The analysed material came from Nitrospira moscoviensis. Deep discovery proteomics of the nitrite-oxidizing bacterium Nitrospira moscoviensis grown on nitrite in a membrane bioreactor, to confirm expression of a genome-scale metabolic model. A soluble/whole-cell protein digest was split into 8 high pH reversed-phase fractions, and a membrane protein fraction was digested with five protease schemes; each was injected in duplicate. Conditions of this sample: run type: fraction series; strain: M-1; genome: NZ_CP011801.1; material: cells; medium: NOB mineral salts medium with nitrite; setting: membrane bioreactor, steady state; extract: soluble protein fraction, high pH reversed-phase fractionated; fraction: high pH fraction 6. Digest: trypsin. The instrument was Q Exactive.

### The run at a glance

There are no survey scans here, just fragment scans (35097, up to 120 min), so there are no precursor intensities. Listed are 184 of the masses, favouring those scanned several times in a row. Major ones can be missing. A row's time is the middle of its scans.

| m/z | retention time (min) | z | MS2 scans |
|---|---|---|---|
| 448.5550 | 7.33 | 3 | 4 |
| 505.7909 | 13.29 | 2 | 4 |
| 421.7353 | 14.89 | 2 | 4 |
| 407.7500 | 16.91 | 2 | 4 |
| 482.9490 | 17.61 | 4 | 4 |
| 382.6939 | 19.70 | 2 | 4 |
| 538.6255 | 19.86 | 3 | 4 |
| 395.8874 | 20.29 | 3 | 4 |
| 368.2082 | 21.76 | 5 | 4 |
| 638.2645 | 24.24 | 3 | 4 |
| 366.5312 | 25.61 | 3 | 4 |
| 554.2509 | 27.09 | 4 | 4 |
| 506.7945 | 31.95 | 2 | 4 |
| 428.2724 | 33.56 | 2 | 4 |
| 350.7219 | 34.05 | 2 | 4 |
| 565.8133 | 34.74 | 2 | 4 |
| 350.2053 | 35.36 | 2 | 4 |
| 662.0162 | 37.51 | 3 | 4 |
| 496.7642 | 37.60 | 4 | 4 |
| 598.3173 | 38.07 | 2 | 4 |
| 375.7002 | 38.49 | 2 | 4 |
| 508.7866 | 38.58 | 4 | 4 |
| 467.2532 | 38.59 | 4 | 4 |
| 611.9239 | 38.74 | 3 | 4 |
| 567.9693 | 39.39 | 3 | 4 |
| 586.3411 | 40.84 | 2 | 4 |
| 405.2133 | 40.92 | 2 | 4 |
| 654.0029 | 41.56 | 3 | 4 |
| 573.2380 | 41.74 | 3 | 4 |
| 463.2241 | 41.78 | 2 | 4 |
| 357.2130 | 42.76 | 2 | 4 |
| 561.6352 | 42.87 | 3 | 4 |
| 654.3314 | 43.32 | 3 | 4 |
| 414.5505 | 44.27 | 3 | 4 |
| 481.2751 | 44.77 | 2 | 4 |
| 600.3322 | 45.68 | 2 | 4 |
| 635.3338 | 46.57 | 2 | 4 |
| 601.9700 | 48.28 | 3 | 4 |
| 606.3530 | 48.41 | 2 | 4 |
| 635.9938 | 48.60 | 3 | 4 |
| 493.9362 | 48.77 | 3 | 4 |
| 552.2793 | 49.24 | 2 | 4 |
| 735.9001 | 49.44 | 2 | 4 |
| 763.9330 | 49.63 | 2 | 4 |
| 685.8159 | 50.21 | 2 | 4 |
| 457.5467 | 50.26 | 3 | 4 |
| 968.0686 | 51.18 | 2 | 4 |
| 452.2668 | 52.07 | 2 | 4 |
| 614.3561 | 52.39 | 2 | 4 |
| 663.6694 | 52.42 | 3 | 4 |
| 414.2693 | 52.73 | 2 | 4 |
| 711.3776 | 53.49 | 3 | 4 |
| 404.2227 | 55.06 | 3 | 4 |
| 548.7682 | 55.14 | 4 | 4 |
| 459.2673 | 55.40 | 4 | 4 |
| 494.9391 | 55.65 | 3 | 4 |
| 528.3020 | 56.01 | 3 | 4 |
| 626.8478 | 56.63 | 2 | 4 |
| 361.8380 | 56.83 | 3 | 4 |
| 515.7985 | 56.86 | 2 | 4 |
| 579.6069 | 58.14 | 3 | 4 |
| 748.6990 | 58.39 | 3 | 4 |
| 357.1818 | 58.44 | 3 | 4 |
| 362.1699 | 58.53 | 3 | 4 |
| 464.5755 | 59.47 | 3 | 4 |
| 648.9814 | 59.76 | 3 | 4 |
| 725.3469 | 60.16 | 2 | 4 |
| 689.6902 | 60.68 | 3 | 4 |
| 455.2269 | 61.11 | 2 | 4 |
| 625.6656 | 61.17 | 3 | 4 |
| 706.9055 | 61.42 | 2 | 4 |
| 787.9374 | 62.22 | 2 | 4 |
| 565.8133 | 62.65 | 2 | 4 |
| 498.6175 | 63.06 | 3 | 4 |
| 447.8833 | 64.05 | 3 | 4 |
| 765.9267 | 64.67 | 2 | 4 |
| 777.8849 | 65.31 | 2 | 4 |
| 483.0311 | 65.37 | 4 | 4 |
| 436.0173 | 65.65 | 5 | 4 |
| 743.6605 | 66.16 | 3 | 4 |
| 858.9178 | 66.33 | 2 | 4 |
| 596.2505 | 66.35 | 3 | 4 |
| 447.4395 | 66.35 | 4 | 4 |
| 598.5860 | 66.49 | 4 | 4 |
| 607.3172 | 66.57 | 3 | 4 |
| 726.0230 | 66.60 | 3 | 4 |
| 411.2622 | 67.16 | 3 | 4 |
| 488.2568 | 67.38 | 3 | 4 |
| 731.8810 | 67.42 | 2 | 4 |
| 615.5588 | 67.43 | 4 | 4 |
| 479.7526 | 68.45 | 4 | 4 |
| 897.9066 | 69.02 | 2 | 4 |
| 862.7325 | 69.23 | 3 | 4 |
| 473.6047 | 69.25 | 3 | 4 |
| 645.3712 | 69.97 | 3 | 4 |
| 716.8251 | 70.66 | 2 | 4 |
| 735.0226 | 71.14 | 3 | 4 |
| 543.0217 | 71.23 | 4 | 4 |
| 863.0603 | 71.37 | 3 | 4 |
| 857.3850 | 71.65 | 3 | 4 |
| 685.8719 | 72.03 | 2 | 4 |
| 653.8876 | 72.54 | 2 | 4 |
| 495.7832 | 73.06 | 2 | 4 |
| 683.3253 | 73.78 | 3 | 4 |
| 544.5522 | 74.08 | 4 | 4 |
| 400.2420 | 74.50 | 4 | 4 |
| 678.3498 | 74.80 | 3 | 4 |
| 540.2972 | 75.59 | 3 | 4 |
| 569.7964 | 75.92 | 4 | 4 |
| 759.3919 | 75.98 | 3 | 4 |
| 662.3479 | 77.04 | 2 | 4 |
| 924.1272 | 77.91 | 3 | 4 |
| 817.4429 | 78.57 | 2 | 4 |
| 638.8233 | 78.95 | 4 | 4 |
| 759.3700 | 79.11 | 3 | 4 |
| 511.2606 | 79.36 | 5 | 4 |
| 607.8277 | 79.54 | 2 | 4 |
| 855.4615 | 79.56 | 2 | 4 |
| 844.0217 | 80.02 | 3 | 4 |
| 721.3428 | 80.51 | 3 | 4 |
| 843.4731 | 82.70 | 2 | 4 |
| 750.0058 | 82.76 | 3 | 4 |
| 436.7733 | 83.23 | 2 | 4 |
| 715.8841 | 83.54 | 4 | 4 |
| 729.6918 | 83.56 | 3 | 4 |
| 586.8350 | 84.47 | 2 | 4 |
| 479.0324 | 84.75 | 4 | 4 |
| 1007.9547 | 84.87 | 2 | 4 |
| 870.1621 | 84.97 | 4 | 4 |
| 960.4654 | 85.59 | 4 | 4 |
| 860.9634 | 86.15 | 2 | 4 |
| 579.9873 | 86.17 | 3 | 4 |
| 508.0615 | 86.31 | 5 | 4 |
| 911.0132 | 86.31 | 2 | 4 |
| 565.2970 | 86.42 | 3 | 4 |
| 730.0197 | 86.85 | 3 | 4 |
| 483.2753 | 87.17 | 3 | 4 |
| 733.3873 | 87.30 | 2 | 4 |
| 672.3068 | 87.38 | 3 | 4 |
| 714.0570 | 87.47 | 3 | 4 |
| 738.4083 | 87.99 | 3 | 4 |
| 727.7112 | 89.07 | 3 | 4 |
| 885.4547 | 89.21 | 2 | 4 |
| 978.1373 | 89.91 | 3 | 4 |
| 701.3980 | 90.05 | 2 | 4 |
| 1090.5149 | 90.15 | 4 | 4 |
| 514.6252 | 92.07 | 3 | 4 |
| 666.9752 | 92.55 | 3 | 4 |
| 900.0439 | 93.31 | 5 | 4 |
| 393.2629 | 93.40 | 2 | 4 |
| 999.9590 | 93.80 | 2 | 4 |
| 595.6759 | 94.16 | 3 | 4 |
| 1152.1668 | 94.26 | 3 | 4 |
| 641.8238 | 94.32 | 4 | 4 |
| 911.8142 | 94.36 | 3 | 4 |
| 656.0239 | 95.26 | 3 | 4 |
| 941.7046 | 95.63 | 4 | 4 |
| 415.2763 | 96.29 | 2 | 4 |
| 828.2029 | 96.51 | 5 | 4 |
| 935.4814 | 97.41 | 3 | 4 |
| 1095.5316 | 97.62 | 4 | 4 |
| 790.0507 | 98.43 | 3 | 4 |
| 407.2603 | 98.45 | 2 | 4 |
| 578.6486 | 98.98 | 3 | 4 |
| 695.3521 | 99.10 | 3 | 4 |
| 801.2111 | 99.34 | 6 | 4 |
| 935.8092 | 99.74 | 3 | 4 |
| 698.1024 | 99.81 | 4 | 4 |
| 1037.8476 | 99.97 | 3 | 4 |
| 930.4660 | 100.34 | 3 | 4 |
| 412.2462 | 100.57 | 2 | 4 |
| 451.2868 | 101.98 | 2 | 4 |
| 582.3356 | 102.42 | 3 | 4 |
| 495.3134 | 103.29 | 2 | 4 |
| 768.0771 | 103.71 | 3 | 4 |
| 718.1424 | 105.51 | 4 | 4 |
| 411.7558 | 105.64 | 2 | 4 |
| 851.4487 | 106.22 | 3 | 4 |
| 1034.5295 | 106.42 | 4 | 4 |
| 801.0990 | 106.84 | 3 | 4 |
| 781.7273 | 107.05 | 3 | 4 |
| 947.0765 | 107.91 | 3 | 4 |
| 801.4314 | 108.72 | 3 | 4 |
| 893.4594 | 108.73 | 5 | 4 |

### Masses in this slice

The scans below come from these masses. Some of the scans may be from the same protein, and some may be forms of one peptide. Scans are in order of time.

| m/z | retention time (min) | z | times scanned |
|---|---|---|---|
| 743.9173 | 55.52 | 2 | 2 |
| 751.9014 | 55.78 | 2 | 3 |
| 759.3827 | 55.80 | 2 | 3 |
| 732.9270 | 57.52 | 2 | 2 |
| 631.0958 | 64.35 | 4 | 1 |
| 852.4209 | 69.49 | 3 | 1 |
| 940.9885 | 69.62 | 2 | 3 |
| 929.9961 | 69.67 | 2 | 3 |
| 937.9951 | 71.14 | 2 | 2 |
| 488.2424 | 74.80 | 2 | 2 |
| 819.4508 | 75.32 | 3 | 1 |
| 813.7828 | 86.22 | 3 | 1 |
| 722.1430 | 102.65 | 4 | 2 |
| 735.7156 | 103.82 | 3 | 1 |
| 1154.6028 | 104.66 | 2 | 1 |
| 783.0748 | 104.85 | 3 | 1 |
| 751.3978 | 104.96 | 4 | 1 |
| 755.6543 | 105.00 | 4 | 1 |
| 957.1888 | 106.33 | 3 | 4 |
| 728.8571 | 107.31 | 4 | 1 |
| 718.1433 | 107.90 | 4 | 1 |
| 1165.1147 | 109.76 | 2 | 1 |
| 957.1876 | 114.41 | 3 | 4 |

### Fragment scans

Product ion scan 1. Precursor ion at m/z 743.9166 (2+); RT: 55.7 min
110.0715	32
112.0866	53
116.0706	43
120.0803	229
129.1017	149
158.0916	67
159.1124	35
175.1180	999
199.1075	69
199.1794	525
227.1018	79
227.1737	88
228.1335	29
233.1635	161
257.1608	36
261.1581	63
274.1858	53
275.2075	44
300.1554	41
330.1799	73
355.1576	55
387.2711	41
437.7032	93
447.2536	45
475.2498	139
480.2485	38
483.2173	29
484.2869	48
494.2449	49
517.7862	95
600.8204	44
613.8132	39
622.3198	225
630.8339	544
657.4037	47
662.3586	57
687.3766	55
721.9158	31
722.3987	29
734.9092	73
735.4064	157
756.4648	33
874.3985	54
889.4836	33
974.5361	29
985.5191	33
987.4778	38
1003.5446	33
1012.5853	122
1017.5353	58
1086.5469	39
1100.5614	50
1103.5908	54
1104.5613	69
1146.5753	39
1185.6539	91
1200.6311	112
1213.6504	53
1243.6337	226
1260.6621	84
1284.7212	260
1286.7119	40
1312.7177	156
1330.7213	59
Rank 1: LIPEQQVGVNIVR and a sodium ion in place of a proton (+21.982 Da), position not fixed by the fragments
Probability: 90%
Ion assignments:
- imm(R-NH3), 112.09
- y1-NH3, 158.09
- y1, 175.12
- a2, 199.18
- b2, 227.17
- QV internal, 228.13
- y2-NH3, 257.16
- y2, 274.19
- y3, 387.27
- a4, 447.25
- b4, 475.25
- y4-NH3, 484.29
- y11-NH3++, 622.32
- y11++, 630.83
- y6, 657.40
- y12++, 687.38
- precursor-H2O++, 734.91
- precursor-NH3++, 735.41
- y7, 756.46
- y9, 1012.59
- b10, 1100.56
- y10-NH3, 1146.58
- a11, 1185.65
- b11, 1213.65
- y11-NH3, 1243.63
- y11, 1260.66
- a12, 1284.72
- b12, 1312.72

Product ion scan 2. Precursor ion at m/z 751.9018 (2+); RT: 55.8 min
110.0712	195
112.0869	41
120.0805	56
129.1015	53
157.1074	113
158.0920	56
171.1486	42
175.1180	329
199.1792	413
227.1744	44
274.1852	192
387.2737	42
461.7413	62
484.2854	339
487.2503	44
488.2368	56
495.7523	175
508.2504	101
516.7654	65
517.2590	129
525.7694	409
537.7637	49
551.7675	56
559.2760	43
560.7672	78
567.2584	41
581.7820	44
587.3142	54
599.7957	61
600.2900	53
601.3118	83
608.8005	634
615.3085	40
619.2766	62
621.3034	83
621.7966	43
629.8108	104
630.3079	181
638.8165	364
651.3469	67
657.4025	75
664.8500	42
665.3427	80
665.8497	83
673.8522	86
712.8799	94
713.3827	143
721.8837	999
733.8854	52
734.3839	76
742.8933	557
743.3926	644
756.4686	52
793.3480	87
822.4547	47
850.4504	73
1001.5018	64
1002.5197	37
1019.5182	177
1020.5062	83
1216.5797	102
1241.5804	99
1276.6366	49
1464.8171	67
Against scan 1, this peptide measures about 15.97 Da heavier. Recurring here: that scan's b2, y1, y2, y3, y6 and y7. Shifted by that mass, divided by the ion's charge: that scan's y11 to 1276.64, y11++ to 638.82.
Rank 1: LIPEQQVGVNIVR plus a calcium ion in place of two protons (+37.947 Da), site not determined
Probability: 90%
Ion assignments:
- imm(R-NH3), 112.09
- y1-H2O, 157.11
- y1-NH3, 158.09
- y1, 175.12
- a2, 199.18
- b2, 227.17
- y2, 274.19
- y3, 387.27
- y4-NH3, 484.29
- y10-NH3++, 581.78
- b5, 619.28
- y11-H2O++, 629.81
- y11-NH3++, 630.31
- y11++, 638.82
- y6, 657.40
- precursor-H2O++, 742.89
- precursor-NH3++, 743.39
- y7, 756.47
- y11, 1276.64

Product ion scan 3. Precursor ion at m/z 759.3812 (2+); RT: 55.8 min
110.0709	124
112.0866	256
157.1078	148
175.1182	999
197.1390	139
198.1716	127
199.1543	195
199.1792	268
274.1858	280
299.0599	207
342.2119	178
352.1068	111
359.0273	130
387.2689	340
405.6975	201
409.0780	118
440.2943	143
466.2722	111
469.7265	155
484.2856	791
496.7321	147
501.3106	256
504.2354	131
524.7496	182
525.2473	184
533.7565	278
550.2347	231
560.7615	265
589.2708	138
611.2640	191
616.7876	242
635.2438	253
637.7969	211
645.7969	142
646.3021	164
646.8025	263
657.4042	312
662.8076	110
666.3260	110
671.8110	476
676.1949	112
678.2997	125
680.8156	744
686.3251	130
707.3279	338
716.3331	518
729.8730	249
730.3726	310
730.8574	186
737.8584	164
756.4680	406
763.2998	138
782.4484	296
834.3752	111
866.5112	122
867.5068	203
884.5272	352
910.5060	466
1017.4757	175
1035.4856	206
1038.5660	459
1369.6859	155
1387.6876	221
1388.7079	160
Compared with scan 2, this peptide measures about 14.96 Da heavier. The peaks in common include scan 2's y1, y2, y3, y6 and y7. Moved by the same mass, divided by the ion's charge: that scan's y11++ to 646.30.
Rank 1: LIPEQQVGVNIVR + an iron(III) ion in place of three protons (+52.911 Da) (site open)
Probability: 90%
Ion assignments:
- imm(R-NH3), 112.09
- y1-H2O, 157.11
- y1, 175.12
- a2, 199.18
- y2, 274.19
- y3, 387.27
- y4-NH3, 484.29
- y4, 501.31
- y11++, 646.30
- y6, 657.40
- y7, 756.47
- y8-NH3, 867.51
- y8, 884.53

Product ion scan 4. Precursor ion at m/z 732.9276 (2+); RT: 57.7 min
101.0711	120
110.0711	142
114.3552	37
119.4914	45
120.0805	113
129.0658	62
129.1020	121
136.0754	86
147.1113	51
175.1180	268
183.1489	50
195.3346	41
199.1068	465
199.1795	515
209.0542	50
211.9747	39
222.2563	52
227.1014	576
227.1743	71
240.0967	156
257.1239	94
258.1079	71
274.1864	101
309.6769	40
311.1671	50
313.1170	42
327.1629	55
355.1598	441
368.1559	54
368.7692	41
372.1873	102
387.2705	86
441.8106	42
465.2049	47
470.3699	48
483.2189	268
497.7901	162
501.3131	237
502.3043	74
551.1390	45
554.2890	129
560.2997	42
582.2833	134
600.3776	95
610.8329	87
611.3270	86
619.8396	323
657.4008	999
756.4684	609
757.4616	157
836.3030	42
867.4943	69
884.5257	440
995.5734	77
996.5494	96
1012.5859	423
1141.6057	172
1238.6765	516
Compared with scan 1, this peptide measures about 21.98 Da lighter. Shared peaks include that scan's b2, y1, y2, y3, y6, y7 and y9. Moved by the same mass, divided by the ion's charge: scan 1's y11 to 1238.68, y11++ to 619.84.
Rank 1: LIPEQQVGVNIVR
Probability: 99%
Ion assignments:
- imm(Q), 101.07
- y1, 175.12
- PE-CO internal, 199.11
- a2, 199.18
- PE internal, 227.10
- b2, 227.17
- EQ-H2O internal, 240.10
- QQ internal, 257.12
- EQ internal, 258.11
- y2, 274.19
- PEQ internal, 355.16
- y3, 387.27
- PEQQ internal, 483.22
- y4, 501.31
- PEQQV internal, 582.28
- y5, 600.38
- y11-H2O++, 610.83
- y11-NH3++, 611.33
- y11++, 619.84
- y6, 657.40
- y7, 756.47
- y8-NH3, 867.49
- y8, 884.53
- y9, 1012.59
- y11, 1238.68

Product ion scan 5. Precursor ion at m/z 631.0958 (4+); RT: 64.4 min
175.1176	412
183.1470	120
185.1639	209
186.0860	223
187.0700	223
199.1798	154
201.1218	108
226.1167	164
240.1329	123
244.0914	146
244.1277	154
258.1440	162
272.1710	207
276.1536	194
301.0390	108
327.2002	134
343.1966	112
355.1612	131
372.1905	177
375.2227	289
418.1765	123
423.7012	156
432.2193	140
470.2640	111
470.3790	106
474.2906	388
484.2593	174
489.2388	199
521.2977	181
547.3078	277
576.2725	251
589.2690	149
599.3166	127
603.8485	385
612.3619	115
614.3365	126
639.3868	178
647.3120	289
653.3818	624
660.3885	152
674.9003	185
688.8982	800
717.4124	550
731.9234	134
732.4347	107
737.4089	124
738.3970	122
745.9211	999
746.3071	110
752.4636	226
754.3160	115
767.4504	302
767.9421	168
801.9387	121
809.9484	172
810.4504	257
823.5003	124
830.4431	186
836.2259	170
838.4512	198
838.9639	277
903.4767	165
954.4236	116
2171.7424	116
Rank 1: RALEEPIRQIVANAGGEGSVVVEK
Probability: 99%
Ion assignments:
- AN internal, 186.09
- GE internal, 187.07
- GSV-H2O internal, 226.12
- GGE internal, 244.09
- GSV internal, 244.13
- y2-H2O, 258.14
- y2, 276.15
- GSVV internal, 343.20
- y3, 375.22
- b4, 470.26
- y4, 474.29
- b14+++, 521.30
- b9++, 547.31
- b5, 599.32
- b10++, 603.85
- b11++, 653.38
- y6, 660.39
- b12++, 688.90
- y7, 717.41
- b13-NH3++, 737.41
- b13++, 745.92
- b15++, 809.95
- b15++ 13C, 810.45
- b16++, 838.45
- y9, 903.48

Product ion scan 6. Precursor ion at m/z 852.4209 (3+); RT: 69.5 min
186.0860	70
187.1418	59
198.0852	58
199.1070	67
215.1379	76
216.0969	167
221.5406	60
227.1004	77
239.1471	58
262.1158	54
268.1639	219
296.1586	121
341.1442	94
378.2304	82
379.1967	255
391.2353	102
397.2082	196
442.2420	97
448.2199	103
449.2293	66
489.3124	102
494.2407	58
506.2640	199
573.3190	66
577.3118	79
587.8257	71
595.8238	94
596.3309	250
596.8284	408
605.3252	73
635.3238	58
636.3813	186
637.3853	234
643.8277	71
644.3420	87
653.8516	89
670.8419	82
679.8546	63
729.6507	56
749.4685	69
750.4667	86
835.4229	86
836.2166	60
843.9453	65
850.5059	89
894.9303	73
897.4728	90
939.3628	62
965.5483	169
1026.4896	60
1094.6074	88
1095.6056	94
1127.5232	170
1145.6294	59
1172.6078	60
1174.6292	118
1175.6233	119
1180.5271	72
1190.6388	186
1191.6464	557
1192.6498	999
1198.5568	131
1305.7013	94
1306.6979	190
Rank 1: VRADKNVNAGFNAATEEYVDMIK
Probability: 99%
Ion assignments:
- b2-NH3, 239.15
- y3, 391.24
- b4, 442.24
- y7++, 449.23
- y4, 506.26
- y5, 605.33
- b12-NH3++, 635.32
- b12++, 643.83
- b13-NH3++, 670.84
- b8, 897.47
- y8, 1026.49
- y9, 1127.52
- b11, 1172.61
- y10-H2O, 1180.53
- y10, 1198.56

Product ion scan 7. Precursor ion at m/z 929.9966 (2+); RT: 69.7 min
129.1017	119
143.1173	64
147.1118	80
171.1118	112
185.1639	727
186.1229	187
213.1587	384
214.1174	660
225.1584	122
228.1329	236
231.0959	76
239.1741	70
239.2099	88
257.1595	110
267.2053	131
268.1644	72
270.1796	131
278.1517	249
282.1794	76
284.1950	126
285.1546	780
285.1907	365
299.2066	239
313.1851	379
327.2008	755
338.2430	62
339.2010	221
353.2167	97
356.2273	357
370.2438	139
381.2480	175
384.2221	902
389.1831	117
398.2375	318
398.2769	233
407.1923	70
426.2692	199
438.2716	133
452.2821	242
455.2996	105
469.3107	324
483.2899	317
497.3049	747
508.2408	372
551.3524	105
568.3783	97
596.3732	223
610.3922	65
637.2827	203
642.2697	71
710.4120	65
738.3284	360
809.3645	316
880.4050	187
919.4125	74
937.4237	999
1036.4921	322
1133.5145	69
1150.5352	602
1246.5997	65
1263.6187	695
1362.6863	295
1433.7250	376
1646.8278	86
Rank 1: IVGGVAVINVGAATETEMK
Probability: 99%
Ion assignments:
- y1-H2O, 129.10
- VA-CO internal, 143.12
- y1, 147.11
- VA internal, 171.11
- a2, 185.16
- NV-CO internal, 186.12
- b2, 213.16
- NV internal, 214.12
- IN internal, 228.13
- TE internal, 231.10
- b3, 270.18
- y2, 278.15
- AVI internal, 284.20
- GGVA internal, 285.15
- a4, 299.21
- VGGV internal, 313.19
- b4, 327.20
- INVG internal, 384.22
- y3-H2O, 389.18
- AVIN internal, 398.24
- a5, 398.28
- y3, 407.19
- b5, 426.27
- a6, 469.31
- b6, 497.30
- y4, 508.24
- a7, 568.38
- b7, 596.37
- y5, 637.28
- y6, 738.33
- y7, 809.36
- y8, 880.41
- y9-H2O, 919.41
- y9, 937.42
- y10, 1036.49
- y11-NH3, 1133.51
- y11, 1150.54
- y12-NH3, 1246.60
- y12, 1263.62
- y13, 1362.69
- y14, 1433.73
- y17, 1646.83

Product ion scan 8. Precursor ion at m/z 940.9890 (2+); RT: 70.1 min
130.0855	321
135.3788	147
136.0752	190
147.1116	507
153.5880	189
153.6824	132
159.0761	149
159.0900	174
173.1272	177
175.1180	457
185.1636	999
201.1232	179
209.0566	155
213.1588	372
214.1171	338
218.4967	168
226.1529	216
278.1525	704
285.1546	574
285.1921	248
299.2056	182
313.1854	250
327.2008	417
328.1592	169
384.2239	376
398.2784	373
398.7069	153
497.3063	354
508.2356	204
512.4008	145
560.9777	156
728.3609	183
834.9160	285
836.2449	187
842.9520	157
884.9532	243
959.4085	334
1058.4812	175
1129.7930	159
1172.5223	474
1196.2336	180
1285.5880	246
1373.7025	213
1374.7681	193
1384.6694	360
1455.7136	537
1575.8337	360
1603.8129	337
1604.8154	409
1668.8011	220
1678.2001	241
Against scan 7, this peptide measures about 21.98 Da heavier. The peaks in common include that scan's b2, b4, b6, y1, y2 and y4. Moved by the same mass: that scan's y9 to 959.41, y10 to 1058.48, y11 to 1172.52, y12 to 1285.59, y13 to 1384.67.
Rank 1: IVGGVAVINVGAATETEMK and a sodium ion in place of a proton (+21.982 Da), position not fixed by the fragments
Probability: 90%
Ion assignments:
- y1-NH3, 130.09
- y1, 147.11
- a2, 185.16
- b2, 213.16
- NV internal, 214.12
- y2, 278.15
- GGVA internal, 285.15
- a4, 299.21
- VGGV internal, 313.19
- b4, 327.20
- INVG internal, 384.22
- b6, 497.31
- y4, 508.24
- y14++, 728.36
- y17++, 834.92
- y9, 959.41
- y10, 1058.48
- y11, 1172.52
- y12, 1285.59
- y13, 1384.67
- y14, 1455.71
- a17, 1575.83
- b17, 1603.81
- b17 13C, 1604.82
- y17, 1668.80

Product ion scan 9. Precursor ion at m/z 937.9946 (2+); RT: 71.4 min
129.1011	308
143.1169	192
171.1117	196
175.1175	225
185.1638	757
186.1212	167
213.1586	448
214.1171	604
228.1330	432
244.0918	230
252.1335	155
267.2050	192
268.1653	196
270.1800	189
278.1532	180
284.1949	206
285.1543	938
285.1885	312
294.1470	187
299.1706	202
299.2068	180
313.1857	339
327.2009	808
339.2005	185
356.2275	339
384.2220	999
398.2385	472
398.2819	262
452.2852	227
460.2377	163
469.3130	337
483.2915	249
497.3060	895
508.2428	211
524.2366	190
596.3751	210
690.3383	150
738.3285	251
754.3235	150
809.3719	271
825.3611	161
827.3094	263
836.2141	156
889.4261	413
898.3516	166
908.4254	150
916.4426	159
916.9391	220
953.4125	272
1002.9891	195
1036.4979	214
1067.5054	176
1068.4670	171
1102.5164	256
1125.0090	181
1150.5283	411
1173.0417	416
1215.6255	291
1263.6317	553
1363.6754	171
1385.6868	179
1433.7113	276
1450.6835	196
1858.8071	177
Compared with scan 7, the neutral mass is about 16.00 Da heavier. Recurring here: that scan's b2, b3, b4, b6 and b7. Moved by the same mass: scan 7's y2 to 294.15, y4 to 524.24, y6 to 754.32, y7 to 825.36, y9 to 953.41.
Rank 1: IVGGVAVINVGAATETEM(ox)K
Probability: 98%
Ion assignments:
- y1-H2O, 129.10
- a2, 185.16
- b2, 213.16
- VGG internal, 214.12
- GVA internal, 228.13
- b3, 270.18
- AVI internal, 284.19
- GGVA internal, 285.15
- y2, 294.15
- VGAA internal, 299.17
- a4, 299.21
- VGGV internal, 313.19
- b4, 327.20
- INVG internal, 384.22
- AVIN internal, 398.24
- y4-CH4SO, 460.24
- a6, 469.31
- b6, 497.31
- y4, 524.24
- b7, 596.38
- y6, 754.32
- y7, 825.36
- y9-CH4SO, 889.43
- y9, 953.41

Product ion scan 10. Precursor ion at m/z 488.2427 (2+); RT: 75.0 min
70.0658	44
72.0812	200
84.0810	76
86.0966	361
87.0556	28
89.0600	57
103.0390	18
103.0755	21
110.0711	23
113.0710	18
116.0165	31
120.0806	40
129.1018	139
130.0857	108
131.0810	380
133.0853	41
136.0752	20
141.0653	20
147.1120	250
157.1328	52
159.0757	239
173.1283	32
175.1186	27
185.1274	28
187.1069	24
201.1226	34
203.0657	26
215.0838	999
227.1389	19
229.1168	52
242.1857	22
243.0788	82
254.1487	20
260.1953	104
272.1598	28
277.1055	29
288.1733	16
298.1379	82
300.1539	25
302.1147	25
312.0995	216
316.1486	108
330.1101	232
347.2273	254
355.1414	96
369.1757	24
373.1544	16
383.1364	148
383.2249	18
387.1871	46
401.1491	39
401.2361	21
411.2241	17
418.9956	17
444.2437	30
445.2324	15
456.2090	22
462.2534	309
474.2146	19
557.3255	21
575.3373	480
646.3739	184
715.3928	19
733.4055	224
Rank 1: C(pyrocam)VSALDSLK
Probability: 75%
Ion assignments:
- imm(V), 72.08
- imm(K-NH3), 84.08
- imm(L/I), 86.10
- a1, 116.02
- y1-H2O, 129.10
- y1-NH3, 130.09
- SA-CO internal, 131.08
- SA-H2O internal, 141.07
- y1, 147.11
- AL-CO internal, 157.13
- SA internal, 159.08
- SL-CO internal, 173.13
- AL internal, 185.13
- VS internal, 187.11
- SL internal, 201.12
- DS internal, 203.07
- a2, 215.08
- LD internal, 229.12
- y2-H2O, 242.19
- b2, 243.08
- SAL-H2O internal, 254.15
- y2, 260.20
- SAL internal, 272.16
- y5++, 288.17
- LDS-H2O internal, 298.14
- ALD internal, 300.15
- a3, 302.11
- b3-H2O, 312.10
- LDS internal, 316.15
- b3, 330.11
- y3, 347.23
- a4, 373.15
- b4-H2O, 383.14
- SALD internal, 387.19
- b4, 401.15
- y4-H2O, 444.24
- y4, 462.25
- y5-H2O, 557.33
- y5, 575.34
- y6, 646.37
- y7-H2O, 715.39
- y7, 733.41

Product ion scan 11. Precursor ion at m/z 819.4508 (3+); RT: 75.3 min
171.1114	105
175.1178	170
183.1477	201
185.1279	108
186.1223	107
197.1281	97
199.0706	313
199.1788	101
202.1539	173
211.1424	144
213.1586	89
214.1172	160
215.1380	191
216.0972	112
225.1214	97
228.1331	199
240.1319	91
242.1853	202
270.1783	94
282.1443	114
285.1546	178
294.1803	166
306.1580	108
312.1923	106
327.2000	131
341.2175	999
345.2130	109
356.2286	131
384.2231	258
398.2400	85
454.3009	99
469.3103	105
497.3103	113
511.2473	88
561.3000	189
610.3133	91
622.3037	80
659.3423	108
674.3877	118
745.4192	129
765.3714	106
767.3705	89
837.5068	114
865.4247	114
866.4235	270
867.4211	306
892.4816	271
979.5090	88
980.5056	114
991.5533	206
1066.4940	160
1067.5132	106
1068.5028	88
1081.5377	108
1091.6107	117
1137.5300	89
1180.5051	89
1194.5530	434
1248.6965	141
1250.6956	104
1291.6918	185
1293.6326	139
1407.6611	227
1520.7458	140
Rank 1: LAK(fo)IVGGVAVINVGAATETEMKEK
Probability: 35%
Ion assignments:
- b3++, 171.11
- b2, 185.13
- VGG internal, 214.12
- GVA internal, 228.13
- IVG internal, 270.18
- GGVA internal, 285.15
- VIN internal, 327.20
- b3, 341.22
- INVG internal, 384.22
- b4, 454.30
- y6, 765.37
- b9, 837.51
- y9, 1066.49
- y10, 1137.53
- y11, 1194.55
- y12, 1293.63
- y13, 1407.66
- y14, 1520.75

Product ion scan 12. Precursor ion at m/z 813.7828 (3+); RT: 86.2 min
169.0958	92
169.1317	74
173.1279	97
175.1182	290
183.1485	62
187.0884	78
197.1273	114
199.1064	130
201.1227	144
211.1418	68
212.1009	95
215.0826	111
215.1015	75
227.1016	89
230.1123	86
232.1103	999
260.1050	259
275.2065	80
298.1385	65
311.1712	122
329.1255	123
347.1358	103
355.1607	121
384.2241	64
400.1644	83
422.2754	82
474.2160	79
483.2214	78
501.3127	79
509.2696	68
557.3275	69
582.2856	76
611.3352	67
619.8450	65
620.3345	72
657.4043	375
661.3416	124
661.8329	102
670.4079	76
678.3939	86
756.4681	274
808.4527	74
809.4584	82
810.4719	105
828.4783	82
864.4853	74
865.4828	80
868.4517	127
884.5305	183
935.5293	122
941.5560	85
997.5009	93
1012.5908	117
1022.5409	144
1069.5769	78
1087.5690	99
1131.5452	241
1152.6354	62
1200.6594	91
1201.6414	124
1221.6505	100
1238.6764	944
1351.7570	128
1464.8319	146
Rank 1: C(cam)VSALDSLKLIPEQQVGVNIVR via the M+1 peak
Probability: 99%
Ion assignments:
- SL-CO internal, 173.13
- y1, 175.12
- IP-CO internal, 183.15
- PE-CO internal, 199.11
- SL internal, 201.12
- IP internal, 211.14
- PE internal, 227.10
- a2, 232.11
- b2, 260.11
- b3-H2O, 329.13
- b3, 347.14
- PEQ internal, 355.16
- QVGV internal, 384.22
- b4-H2O, 400.16
- y4, 501.31
- PEQQV internal, 582.29
- y11-NH3++, 611.34
- y11++, 619.85
- y6, 657.40
- y7, 756.47
- y8, 884.53
- y9, 1012.59
- b10-H2O, 1069.58
- b10, 1087.57
- b11, 1200.66
- y11-NH3, 1221.65
- y11, 1238.68
- y12, 1351.76
- y13, 1464.83

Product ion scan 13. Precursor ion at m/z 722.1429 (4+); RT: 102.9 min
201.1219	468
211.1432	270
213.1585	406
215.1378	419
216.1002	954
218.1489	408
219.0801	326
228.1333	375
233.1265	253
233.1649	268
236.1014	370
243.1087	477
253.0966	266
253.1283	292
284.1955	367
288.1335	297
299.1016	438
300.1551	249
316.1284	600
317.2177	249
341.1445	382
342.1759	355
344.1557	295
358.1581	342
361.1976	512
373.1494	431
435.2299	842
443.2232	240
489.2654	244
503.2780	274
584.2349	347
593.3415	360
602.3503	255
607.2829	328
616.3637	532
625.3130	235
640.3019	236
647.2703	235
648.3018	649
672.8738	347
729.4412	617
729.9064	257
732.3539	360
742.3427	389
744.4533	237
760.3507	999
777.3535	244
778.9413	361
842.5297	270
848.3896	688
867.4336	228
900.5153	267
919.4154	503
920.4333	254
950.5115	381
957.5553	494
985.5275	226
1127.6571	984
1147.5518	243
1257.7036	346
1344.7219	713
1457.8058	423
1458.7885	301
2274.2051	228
Rank 1: AM(ox)LEDIAILTGGQVISEDLGIKLENVK
Probability: 90%
Ion assignments:
- b2, 219.08
- y4, 489.27
- y5, 602.35
- b6-CH4SO, 625.31
- y12++, 672.87
- a7, 732.35
- b7-H2O, 742.34
- b7, 760.35
- y14++, 778.94
- y18++, 950.51
- y11, 1257.70
- y12, 1344.72
- y13, 1457.81

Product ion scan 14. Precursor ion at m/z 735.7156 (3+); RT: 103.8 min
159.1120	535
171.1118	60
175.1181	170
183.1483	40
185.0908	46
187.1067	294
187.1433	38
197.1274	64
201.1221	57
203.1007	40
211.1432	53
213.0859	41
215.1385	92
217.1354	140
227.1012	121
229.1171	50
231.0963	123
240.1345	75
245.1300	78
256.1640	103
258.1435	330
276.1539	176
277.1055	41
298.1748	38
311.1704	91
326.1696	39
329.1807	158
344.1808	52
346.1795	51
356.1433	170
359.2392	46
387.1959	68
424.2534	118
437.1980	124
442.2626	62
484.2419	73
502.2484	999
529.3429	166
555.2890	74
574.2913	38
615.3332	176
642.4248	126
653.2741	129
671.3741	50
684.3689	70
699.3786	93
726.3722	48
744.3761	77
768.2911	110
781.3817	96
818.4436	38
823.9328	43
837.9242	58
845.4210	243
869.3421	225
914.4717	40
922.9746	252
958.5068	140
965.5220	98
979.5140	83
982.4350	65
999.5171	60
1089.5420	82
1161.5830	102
Rank 1: SVAALMLTTEVMITEIPEEK
Probability: 99%
Ion assignments:
- a2, 159.11
- VA internal, 171.11
- IP-CO internal, 183.15
- b2, 187.11
- LT-CO internal, 187.14
- LT-H2O internal, 197.13
- EV-CO internal, 201.12
- y3++, 203.10
- IP internal, 211.14
- TE-H2O internal, 213.09
- LT internal, 215.14
- LM-CO internal, 217.14
- PE internal, 227.10
- EV internal, 229.12
- TE internal, 231.10
- b3-H2O, 240.13
- LM internal, 245.13
- AAL internal, 256.16
- b3, 258.14
- y2, 276.15
- b4-H2O, 311.17
- ITE-H2O internal, 326.17
- b4, 329.18
- ITE internal, 344.18
- MLT internal, 346.18
- PEE internal, 356.14
- b5-H2O, 424.25
- b5, 442.26
- y4-H2O, 484.24
- y4, 502.25
- b6-H2O, 555.29
- y5, 615.33
- y6, 744.38
- y7, 845.42
- y8, 958.51
- b10-H2O, 999.52
- y9, 1089.54

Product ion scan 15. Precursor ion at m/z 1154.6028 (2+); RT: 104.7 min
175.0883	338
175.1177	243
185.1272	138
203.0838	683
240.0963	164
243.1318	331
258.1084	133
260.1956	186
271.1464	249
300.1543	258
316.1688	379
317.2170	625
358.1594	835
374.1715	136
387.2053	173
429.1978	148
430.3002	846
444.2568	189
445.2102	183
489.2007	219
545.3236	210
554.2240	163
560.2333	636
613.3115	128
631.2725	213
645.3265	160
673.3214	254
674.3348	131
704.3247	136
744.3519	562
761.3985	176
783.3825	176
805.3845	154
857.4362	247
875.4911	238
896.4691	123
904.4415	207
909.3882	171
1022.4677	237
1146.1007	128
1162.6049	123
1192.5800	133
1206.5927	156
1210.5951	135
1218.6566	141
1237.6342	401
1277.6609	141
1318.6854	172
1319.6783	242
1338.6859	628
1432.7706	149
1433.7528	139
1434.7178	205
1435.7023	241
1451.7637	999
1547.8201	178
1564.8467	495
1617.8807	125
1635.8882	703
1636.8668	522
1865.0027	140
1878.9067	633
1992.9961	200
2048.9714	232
Rank 1: AMLEDIAILTGGQVISEDLGIK with a sodium ion in place of a proton (+21.982 Da) (unlocalised)
Probability: 90%
Ion assignments:
- a2, 175.09
- IA internal, 185.13
- b2, 203.08
- LE internal, 243.13
- y2, 260.20
- DIA internal, 300.15
- b3, 316.17
- y3, 317.22
- LED internal, 358.16
- MLE internal, 374.17
- EDIA internal, 429.20
- y4, 430.30
- b4, 445.21
- MLED internal, 489.20
- y5, 545.32
- b5, 560.23
- a6, 645.33
- b6, 673.32
- b7, 744.35
- y7, 783.38
- b8, 857.44
- y8, 896.47
- precursor-NH3++, 1146.10
- y11-H2O, 1162.60
- y12, 1237.63
- y13, 1338.69
- y14-H2O, 1433.75
- y14, 1451.76
- y15-NH3, 1547.82
- y15, 1564.85
- y16-H2O, 1617.88
- y16, 1635.89
- b18, 1878.91

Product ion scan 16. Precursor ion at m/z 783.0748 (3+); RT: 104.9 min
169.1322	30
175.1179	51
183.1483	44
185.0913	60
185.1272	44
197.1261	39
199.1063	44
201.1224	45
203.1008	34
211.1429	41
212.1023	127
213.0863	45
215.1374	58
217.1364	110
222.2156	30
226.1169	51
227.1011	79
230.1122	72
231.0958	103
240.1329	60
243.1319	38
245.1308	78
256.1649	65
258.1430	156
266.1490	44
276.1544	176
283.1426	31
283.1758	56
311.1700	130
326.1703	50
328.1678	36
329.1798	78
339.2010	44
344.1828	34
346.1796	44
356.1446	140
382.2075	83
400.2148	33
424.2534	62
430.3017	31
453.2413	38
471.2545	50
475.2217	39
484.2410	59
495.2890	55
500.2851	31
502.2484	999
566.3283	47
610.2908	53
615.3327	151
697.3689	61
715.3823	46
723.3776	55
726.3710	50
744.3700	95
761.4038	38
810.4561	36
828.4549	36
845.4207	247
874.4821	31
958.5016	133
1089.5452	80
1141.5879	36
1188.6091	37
Against scan 14, the neutral mass is about 142.08 Da heavier. Shared peaks include that scan's y2, y3++, y4, y5, y6, y7, y8 and y9. Shifted by that mass: that scan's b2 to 329.18 (b4 here), b3 to 400.21 (b5 here), b4 to 471.25 (b6 here).
Rank 1: AASVAALMLTTEVMITEIPEEK
Probability: 99%
Ion assignments:
- IP-CO internal, 183.15
- AL internal, 185.13
- LT-H2O internal, 197.13
- PE-CO internal, 199.11
- y3++, 203.10
- IP internal, 211.14
- b3-H2O, 212.10
- TE-H2O internal, 213.09
- LT internal, 215.14
- LM-CO internal, 217.14
- PE internal, 227.10
- b3, 230.11
- TE internal, 231.10
- EI internal, 243.13
- LM internal, 245.13
- AAL internal, 256.16
- y2-H2O, 258.14
- y2, 276.15
- b4-H2O, 311.17
- MLT-H2O internal, 328.17
- b4, 329.18
- MLT internal, 346.18
- PEE internal, 356.14
- b5-H2O, 382.21
- b5, 400.21
- b6-H2O, 453.24
- b6, 471.25
- MITE internal, 475.22
- y4-H2O, 484.24
- y4, 502.25
- b7-H2O, 566.33
- y5, 615.33
- b8-H2O, 697.37
- b8, 715.38
- y6-H2O, 726.37
- y6, 744.37
- b9-H2O, 810.46
- b9, 828.45
- y7, 845.42
- y8, 958.50
- y9, 1089.55
- b12-H2O, 1141.59
- y10, 1188.61

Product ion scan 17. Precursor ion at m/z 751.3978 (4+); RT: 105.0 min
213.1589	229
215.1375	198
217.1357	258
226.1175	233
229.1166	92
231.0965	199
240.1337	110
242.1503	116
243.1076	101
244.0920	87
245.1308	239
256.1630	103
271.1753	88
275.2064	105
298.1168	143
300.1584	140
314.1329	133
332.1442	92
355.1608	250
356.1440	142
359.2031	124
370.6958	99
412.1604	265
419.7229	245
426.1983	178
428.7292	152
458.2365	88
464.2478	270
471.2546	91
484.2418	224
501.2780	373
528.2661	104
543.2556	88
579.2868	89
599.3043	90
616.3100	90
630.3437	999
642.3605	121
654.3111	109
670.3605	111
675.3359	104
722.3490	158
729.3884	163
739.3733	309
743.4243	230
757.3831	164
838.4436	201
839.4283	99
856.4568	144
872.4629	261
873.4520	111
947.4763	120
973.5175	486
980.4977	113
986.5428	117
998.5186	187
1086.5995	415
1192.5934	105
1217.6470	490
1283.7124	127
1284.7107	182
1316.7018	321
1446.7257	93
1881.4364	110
Rank 1: TALQNAASVAALMLTTEVMITEIPEEKK
Probability: 90%
Ion assignments:
- LT internal, 215.14
- LM-CO internal, 217.14
- EV internal, 229.12
- TE internal, 231.10
- LQ internal, 242.15
- QN internal, 243.11
- LM internal, 245.13
- AAL internal, 256.16
- y2, 275.21
- TTE-H2O internal, 314.13
- TTE internal, 332.14
- PEE internal, 356.14
- PEEK internal, 484.24
- b6, 599.30
- y5, 630.34
- b7, 670.36
- a8, 729.39
- b8-H2O, 739.37
- y6, 743.42
- b8, 757.38
- b9-H2O, 838.44
- b9-NH3, 839.43
- b9, 856.46
- y7, 872.46
- y8, 973.52
- b11-H2O, 980.50
- b11, 998.52
- y9, 1086.60
- y10, 1217.65
- y11, 1316.70

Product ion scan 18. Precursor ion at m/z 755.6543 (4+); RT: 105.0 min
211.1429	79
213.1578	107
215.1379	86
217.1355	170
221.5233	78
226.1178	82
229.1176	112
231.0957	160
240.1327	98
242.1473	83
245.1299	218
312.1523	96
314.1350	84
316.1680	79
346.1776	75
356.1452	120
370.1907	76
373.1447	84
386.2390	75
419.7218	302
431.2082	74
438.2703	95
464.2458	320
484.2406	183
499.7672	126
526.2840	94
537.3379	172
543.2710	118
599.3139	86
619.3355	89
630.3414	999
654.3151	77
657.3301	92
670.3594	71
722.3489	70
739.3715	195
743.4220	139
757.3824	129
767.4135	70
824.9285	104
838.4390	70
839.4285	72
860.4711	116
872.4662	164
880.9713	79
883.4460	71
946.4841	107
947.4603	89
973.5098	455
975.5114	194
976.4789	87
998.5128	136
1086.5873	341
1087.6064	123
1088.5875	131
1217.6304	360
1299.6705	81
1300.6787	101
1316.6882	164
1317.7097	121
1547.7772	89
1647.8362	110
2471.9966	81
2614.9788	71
Rank 1: TALQNAASVAALM(ox)LTTEVMITEIPEEKK via the M+1 peak
Probability: 90%
Ion assignments:
- IP internal, 211.14
- LT internal, 215.14
- MI-CO internal, 217.14
- EV internal, 229.12
- TE internal, 231.10
- LQ internal, 242.15
- MI internal, 245.13
- MIT internal, 346.18
- y3-H2O, 386.24
- TTEV internal, 431.21
- b6, 599.31
- y5, 630.34
- b7, 670.36
- b8-H2O, 739.37
- y6, 743.42
- b8, 757.38
- b9-H2O, 838.44
- b9-NH3, 839.43
- y7, 872.47
- y15++, 880.97
- y8, 973.51
- b11, 998.51
- y9, 1086.59
- y10, 1217.63
- y11-NH3, 1299.67
- y11-NH3 13C, 1300.68
- y11, 1316.69
- y14, 1647.84

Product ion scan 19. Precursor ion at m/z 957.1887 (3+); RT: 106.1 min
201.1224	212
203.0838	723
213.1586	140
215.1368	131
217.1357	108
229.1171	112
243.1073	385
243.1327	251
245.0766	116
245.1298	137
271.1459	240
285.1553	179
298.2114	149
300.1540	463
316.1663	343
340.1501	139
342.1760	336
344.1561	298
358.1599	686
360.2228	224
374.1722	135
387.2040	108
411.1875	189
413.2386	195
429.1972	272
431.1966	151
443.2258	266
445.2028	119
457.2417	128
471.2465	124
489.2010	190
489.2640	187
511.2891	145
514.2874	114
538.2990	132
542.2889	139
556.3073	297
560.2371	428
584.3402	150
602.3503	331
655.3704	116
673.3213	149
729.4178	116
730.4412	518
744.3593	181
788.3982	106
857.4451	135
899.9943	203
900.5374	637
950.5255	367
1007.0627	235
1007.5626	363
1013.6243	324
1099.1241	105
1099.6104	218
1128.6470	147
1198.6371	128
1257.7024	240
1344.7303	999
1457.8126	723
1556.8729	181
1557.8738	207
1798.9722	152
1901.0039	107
Against scan 13, this peptide measures about 16.00 Da lighter. Shared peaks include scan 13's y4, y5, y11, y12, y13 and y18++. Shifted by that mass: scan 13's b2 to 203.08, b7 to 744.36.
Rank 1: AMLEDIAILTGGQVISEDLGIKLENVK
Probability: 99%
Ion assignments:
- IS internal, 201.12
- b2, 203.08
- VI internal, 213.16
- LT internal, 215.14
- ML-CO internal, 217.14
- DI internal, 229.12
- GGQ internal, 243.11
- LE internal, 243.13
- ED internal, 245.08
- ML internal, 245.13
- GQV internal, 285.16
- IAI internal, 298.21
- DIA internal, 300.15
- b3, 316.17
- LED-H2O internal, 340.15
- GGQV internal, 342.18
- TGGQ internal, 344.16
- LED internal, 358.16
- y3, 360.22
- MLE internal, 374.17
- DIAI internal, 413.24
- EDIA internal, 429.20
- b4, 445.20
- y4-H2O, 471.25
- MLED internal, 489.20
- y4, 489.26
- b5, 560.24
- y5-H2O, 584.34
- y5, 602.35
- b6, 673.32
- y13++, 729.42
- y6, 730.44
- b7, 744.36
- b8, 857.45
- y17++, 899.99
- y8, 900.54
- y18++, 950.53
- y19++, 1007.06
- y19++ 13C, 1007.56
- y9, 1013.62
- y21++, 1099.12
- y10, 1128.65
- y11, 1257.70
- y12, 1344.73
- y13, 1457.81
- y14, 1556.87
- y14 13C, 1557.87
- y17, 1798.97

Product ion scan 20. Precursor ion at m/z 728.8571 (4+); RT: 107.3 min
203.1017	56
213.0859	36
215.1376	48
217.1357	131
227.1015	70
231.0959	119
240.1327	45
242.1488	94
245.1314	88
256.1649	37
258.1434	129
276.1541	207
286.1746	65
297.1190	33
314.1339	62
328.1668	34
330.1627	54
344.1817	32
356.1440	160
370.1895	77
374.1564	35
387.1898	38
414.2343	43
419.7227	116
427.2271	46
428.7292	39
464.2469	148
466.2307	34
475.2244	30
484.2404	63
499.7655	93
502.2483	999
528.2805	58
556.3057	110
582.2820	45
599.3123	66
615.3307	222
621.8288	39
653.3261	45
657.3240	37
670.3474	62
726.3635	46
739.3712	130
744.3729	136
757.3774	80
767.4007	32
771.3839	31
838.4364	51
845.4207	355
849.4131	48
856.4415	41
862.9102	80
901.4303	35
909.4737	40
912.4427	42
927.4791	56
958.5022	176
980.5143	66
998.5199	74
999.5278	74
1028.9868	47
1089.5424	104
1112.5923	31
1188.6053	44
Against scan 17, this peptide measures about 90.16 Da lighter. Recurring here: scan 17's b6, b7, b8, b9 and b11.
Rank 1: TALQNAASVAALMLTTEVMITEIPEEK, carrying a calcium ion in place of two protons (+37.947 Da) at an undetermined site
Probability: 90%
Ion assignments:
- y3++, 203.10
- TE-H2O internal, 213.09
- LT internal, 215.14
- LM-CO internal, 217.14
- PE internal, 227.10
- TE internal, 231.10
- LQ internal, 242.15
- LM internal, 245.13
- AAL internal, 256.16
- y2-H2O, 258.14
- y2, 276.15
- b3, 286.17
- ITE internal, 344.18
- PEE internal, 356.14
- y3-H2O, 387.19
- b4, 414.23
- ALQN internal, 427.23
- y4-H2O, 484.24
- y4, 502.25
- b5, 528.28
- b6-NH3, 582.28
- b6, 599.31
- y5, 615.33
- b7-NH3, 653.33
- b7, 670.35
- y6-H2O, 726.36
- b8-H2O, 739.37
- y6, 744.37
- b8, 757.38
- b9-H2O, 838.44
- y7, 845.42
- b9, 856.44
- b10-H2O, 909.47
- b10, 927.48
- y8, 958.50
- b11-H2O, 980.51
- b11, 998.52
- b11 13C, 999.53
- y18++, 1028.99
- y9, 1089.54
- y10, 1188.61

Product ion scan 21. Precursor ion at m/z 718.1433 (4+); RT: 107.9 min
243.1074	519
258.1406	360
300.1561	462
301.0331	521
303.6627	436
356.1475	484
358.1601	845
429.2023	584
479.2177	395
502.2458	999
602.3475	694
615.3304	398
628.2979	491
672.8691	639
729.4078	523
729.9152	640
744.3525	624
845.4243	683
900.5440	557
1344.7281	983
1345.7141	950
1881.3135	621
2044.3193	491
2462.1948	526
The same neutral mass as scan 19, at another charge, but 2 min later. Shared peaks include that scan's b7, y5, y8, y12 and y13++.
Rank 1: AMLEDIAILTGGQVISEDLGIKLENVK
Probability: 60%
Ion assignments:
- GGQ internal, 243.11
- LED internal, 358.16
- y5, 602.35
- y12++, 672.87
- y13++, 729.41
- y13++ 13C, 729.92
- b7, 744.35
- y8, 900.54
- y12, 1344.73

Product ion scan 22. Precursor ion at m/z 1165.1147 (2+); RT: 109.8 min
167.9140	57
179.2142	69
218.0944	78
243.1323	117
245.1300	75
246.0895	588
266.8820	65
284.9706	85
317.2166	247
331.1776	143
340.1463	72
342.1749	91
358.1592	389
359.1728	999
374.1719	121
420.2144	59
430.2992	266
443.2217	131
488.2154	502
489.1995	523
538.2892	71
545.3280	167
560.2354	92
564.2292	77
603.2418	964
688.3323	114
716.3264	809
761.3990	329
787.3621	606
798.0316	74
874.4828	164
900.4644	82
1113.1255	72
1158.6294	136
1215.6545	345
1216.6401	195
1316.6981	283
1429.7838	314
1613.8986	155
Compared with scan 15, the neutral mass is about 21.02 Da heavier. Recurring here: scan 15's y3, y4 and y5.
Rank 1: (carb)-AMLEDIAILTGGQVISEDLGIK
Probability: 90%
Ion assignments:
- a2, 218.09
- LE internal, 243.13
- ML internal, 245.13
- b2, 246.09
- y3, 317.22
- a3, 331.18
- LED-H2O internal, 340.15
- GGQV internal, 342.17
- LED internal, 358.16
- b3, 359.17
- MLE internal, 374.17
- y4, 430.30
- b4, 488.22
- MLED internal, 489.20
- y5, 545.33
- b5, 603.24
- a6, 688.33
- b6, 716.33
- y7, 761.40
- b7, 787.36
- y8, 874.48
- y11, 1158.63
- y12, 1215.65
- y13, 1316.70
- y14, 1429.78
- y16, 1613.90

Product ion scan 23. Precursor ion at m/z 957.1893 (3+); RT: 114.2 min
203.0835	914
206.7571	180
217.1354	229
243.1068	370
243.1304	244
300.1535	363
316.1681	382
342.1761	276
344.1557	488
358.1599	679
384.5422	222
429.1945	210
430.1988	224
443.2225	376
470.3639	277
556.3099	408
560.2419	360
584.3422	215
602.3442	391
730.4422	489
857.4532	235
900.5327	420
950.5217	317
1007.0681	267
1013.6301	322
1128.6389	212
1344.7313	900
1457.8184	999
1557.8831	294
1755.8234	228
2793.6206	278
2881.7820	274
The same precursor as scan 19, but 8 min later. Shared peaks include that scan's b8, y5, y6, y9, y12, y13, y18++ and y19++.
Rank 1: AMLEDIAILTGGQVISEDLGIKLENVK
Probability: 90%
Ion assignments:
- b2, 203.08
- GGQ internal, 243.11
- DIA internal, 300.15
- b3, 316.17
- GGQV internal, 342.18
- TGGQ internal, 344.16
- LED internal, 358.16
- EDIA internal, 429.19
- b5, 560.24
- y5-H2O, 584.34
- y5, 602.34
- y6, 730.44
- b8, 857.45
- y18++, 950.52
- y19++, 1007.07
- y9, 1013.63
- y12, 1344.73
- y13, 1457.82

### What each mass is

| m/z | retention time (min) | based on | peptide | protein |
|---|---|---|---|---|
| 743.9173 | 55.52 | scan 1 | LIPEQQVGVNIVR, carrying a sodium ion in place of a proton (+21.982 Da) at an undetermined site | groEL |
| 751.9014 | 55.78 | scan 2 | LIPEQQVGVNIVR plus a calcium ion in place of two protons (+37.947 Da), site not determined | groEL |
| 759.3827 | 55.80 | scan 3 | LIPEQQVGVNIVR and an iron(III) ion in place of three protons (+52.911 Da), position not fixed by the fragments | groEL |
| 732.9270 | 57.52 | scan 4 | LIPEQQVGVNIVR | groEL |
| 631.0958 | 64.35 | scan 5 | RALEEPIRQIVANAGGEGSVVVEK | groEL |
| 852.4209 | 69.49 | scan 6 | VRADKNVNAGFNAATEEYVDMIK | groEL |
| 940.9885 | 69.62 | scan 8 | IVGGVAVINVGAATETEMK plus a sodium ion in place of a proton (+21.982 Da), site not determined | groEL |
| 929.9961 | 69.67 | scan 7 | IVGGVAVINVGAATETEMK | groEL |
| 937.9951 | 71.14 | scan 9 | IVGGVAVINVGAATETEM(ox)K | groEL |
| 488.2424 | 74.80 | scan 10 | C(pyrocam)VSALDSLK (uncertain) | groEL, if the peptide is right |
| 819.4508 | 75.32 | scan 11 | LAK(fo)IVGGVAVINVGAATETEMKEK (only a guess) | groEL, if the peptide is right |
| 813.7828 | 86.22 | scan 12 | C(cam)VSALDSLKLIPEQQVGVNIVR via the M+1 peak | groEL |
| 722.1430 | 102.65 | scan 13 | AM(ox)LEDIAILTGGQVISEDLGIKLENVK | groEL |
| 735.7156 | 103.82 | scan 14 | SVAALMLTTEVMITEIPEEK | groEL |
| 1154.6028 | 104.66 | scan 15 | AMLEDIAILTGGQVISEDLGIK + a sodium ion in place of a proton (+21.982 Da) (site open) | groEL |
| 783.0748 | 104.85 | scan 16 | AASVAALMLTTEVMITEIPEEK | groEL |
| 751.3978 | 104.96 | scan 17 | TALQNAASVAALMLTTEVMITEIPEEKK | groEL |
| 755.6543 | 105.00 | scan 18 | TALQNAASVAALM(ox)LTTEVMITEIPEEKK via the M+1 peak | groEL |
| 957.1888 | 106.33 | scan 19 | AMLEDIAILTGGQVISEDLGIKLENVK | groEL |
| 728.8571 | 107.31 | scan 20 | TALQNAASVAALMLTTEVMITEIPEEK, carrying a calcium ion in place of two protons (+37.947 Da) at an undetermined site | groEL |
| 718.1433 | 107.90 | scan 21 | AMLEDIAILTGGQVISEDLGIKLENVK (uncertain) | groEL, if the peptide is right |
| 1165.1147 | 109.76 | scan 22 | (carb)-AMLEDIAILTGGQVISEDLGIK | groEL |
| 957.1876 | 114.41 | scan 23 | AMLEDIAILTGGQVISEDLGIKLENVK | groEL |

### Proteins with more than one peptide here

- Scans 1, 2, 3, 4, 5, 6, 7, 8, 9, 12, 13, 14, 15, 16, 17, 18, 19, 20, 22 and 23: 11 peptides of Chaperonin GroEL (groEL, A0A0K2G9S5). These scans cover residues 286-312, 371-389, 421-489 and 501-528 of its 545 residues. Scans 10, 11 and 21 may belong here too.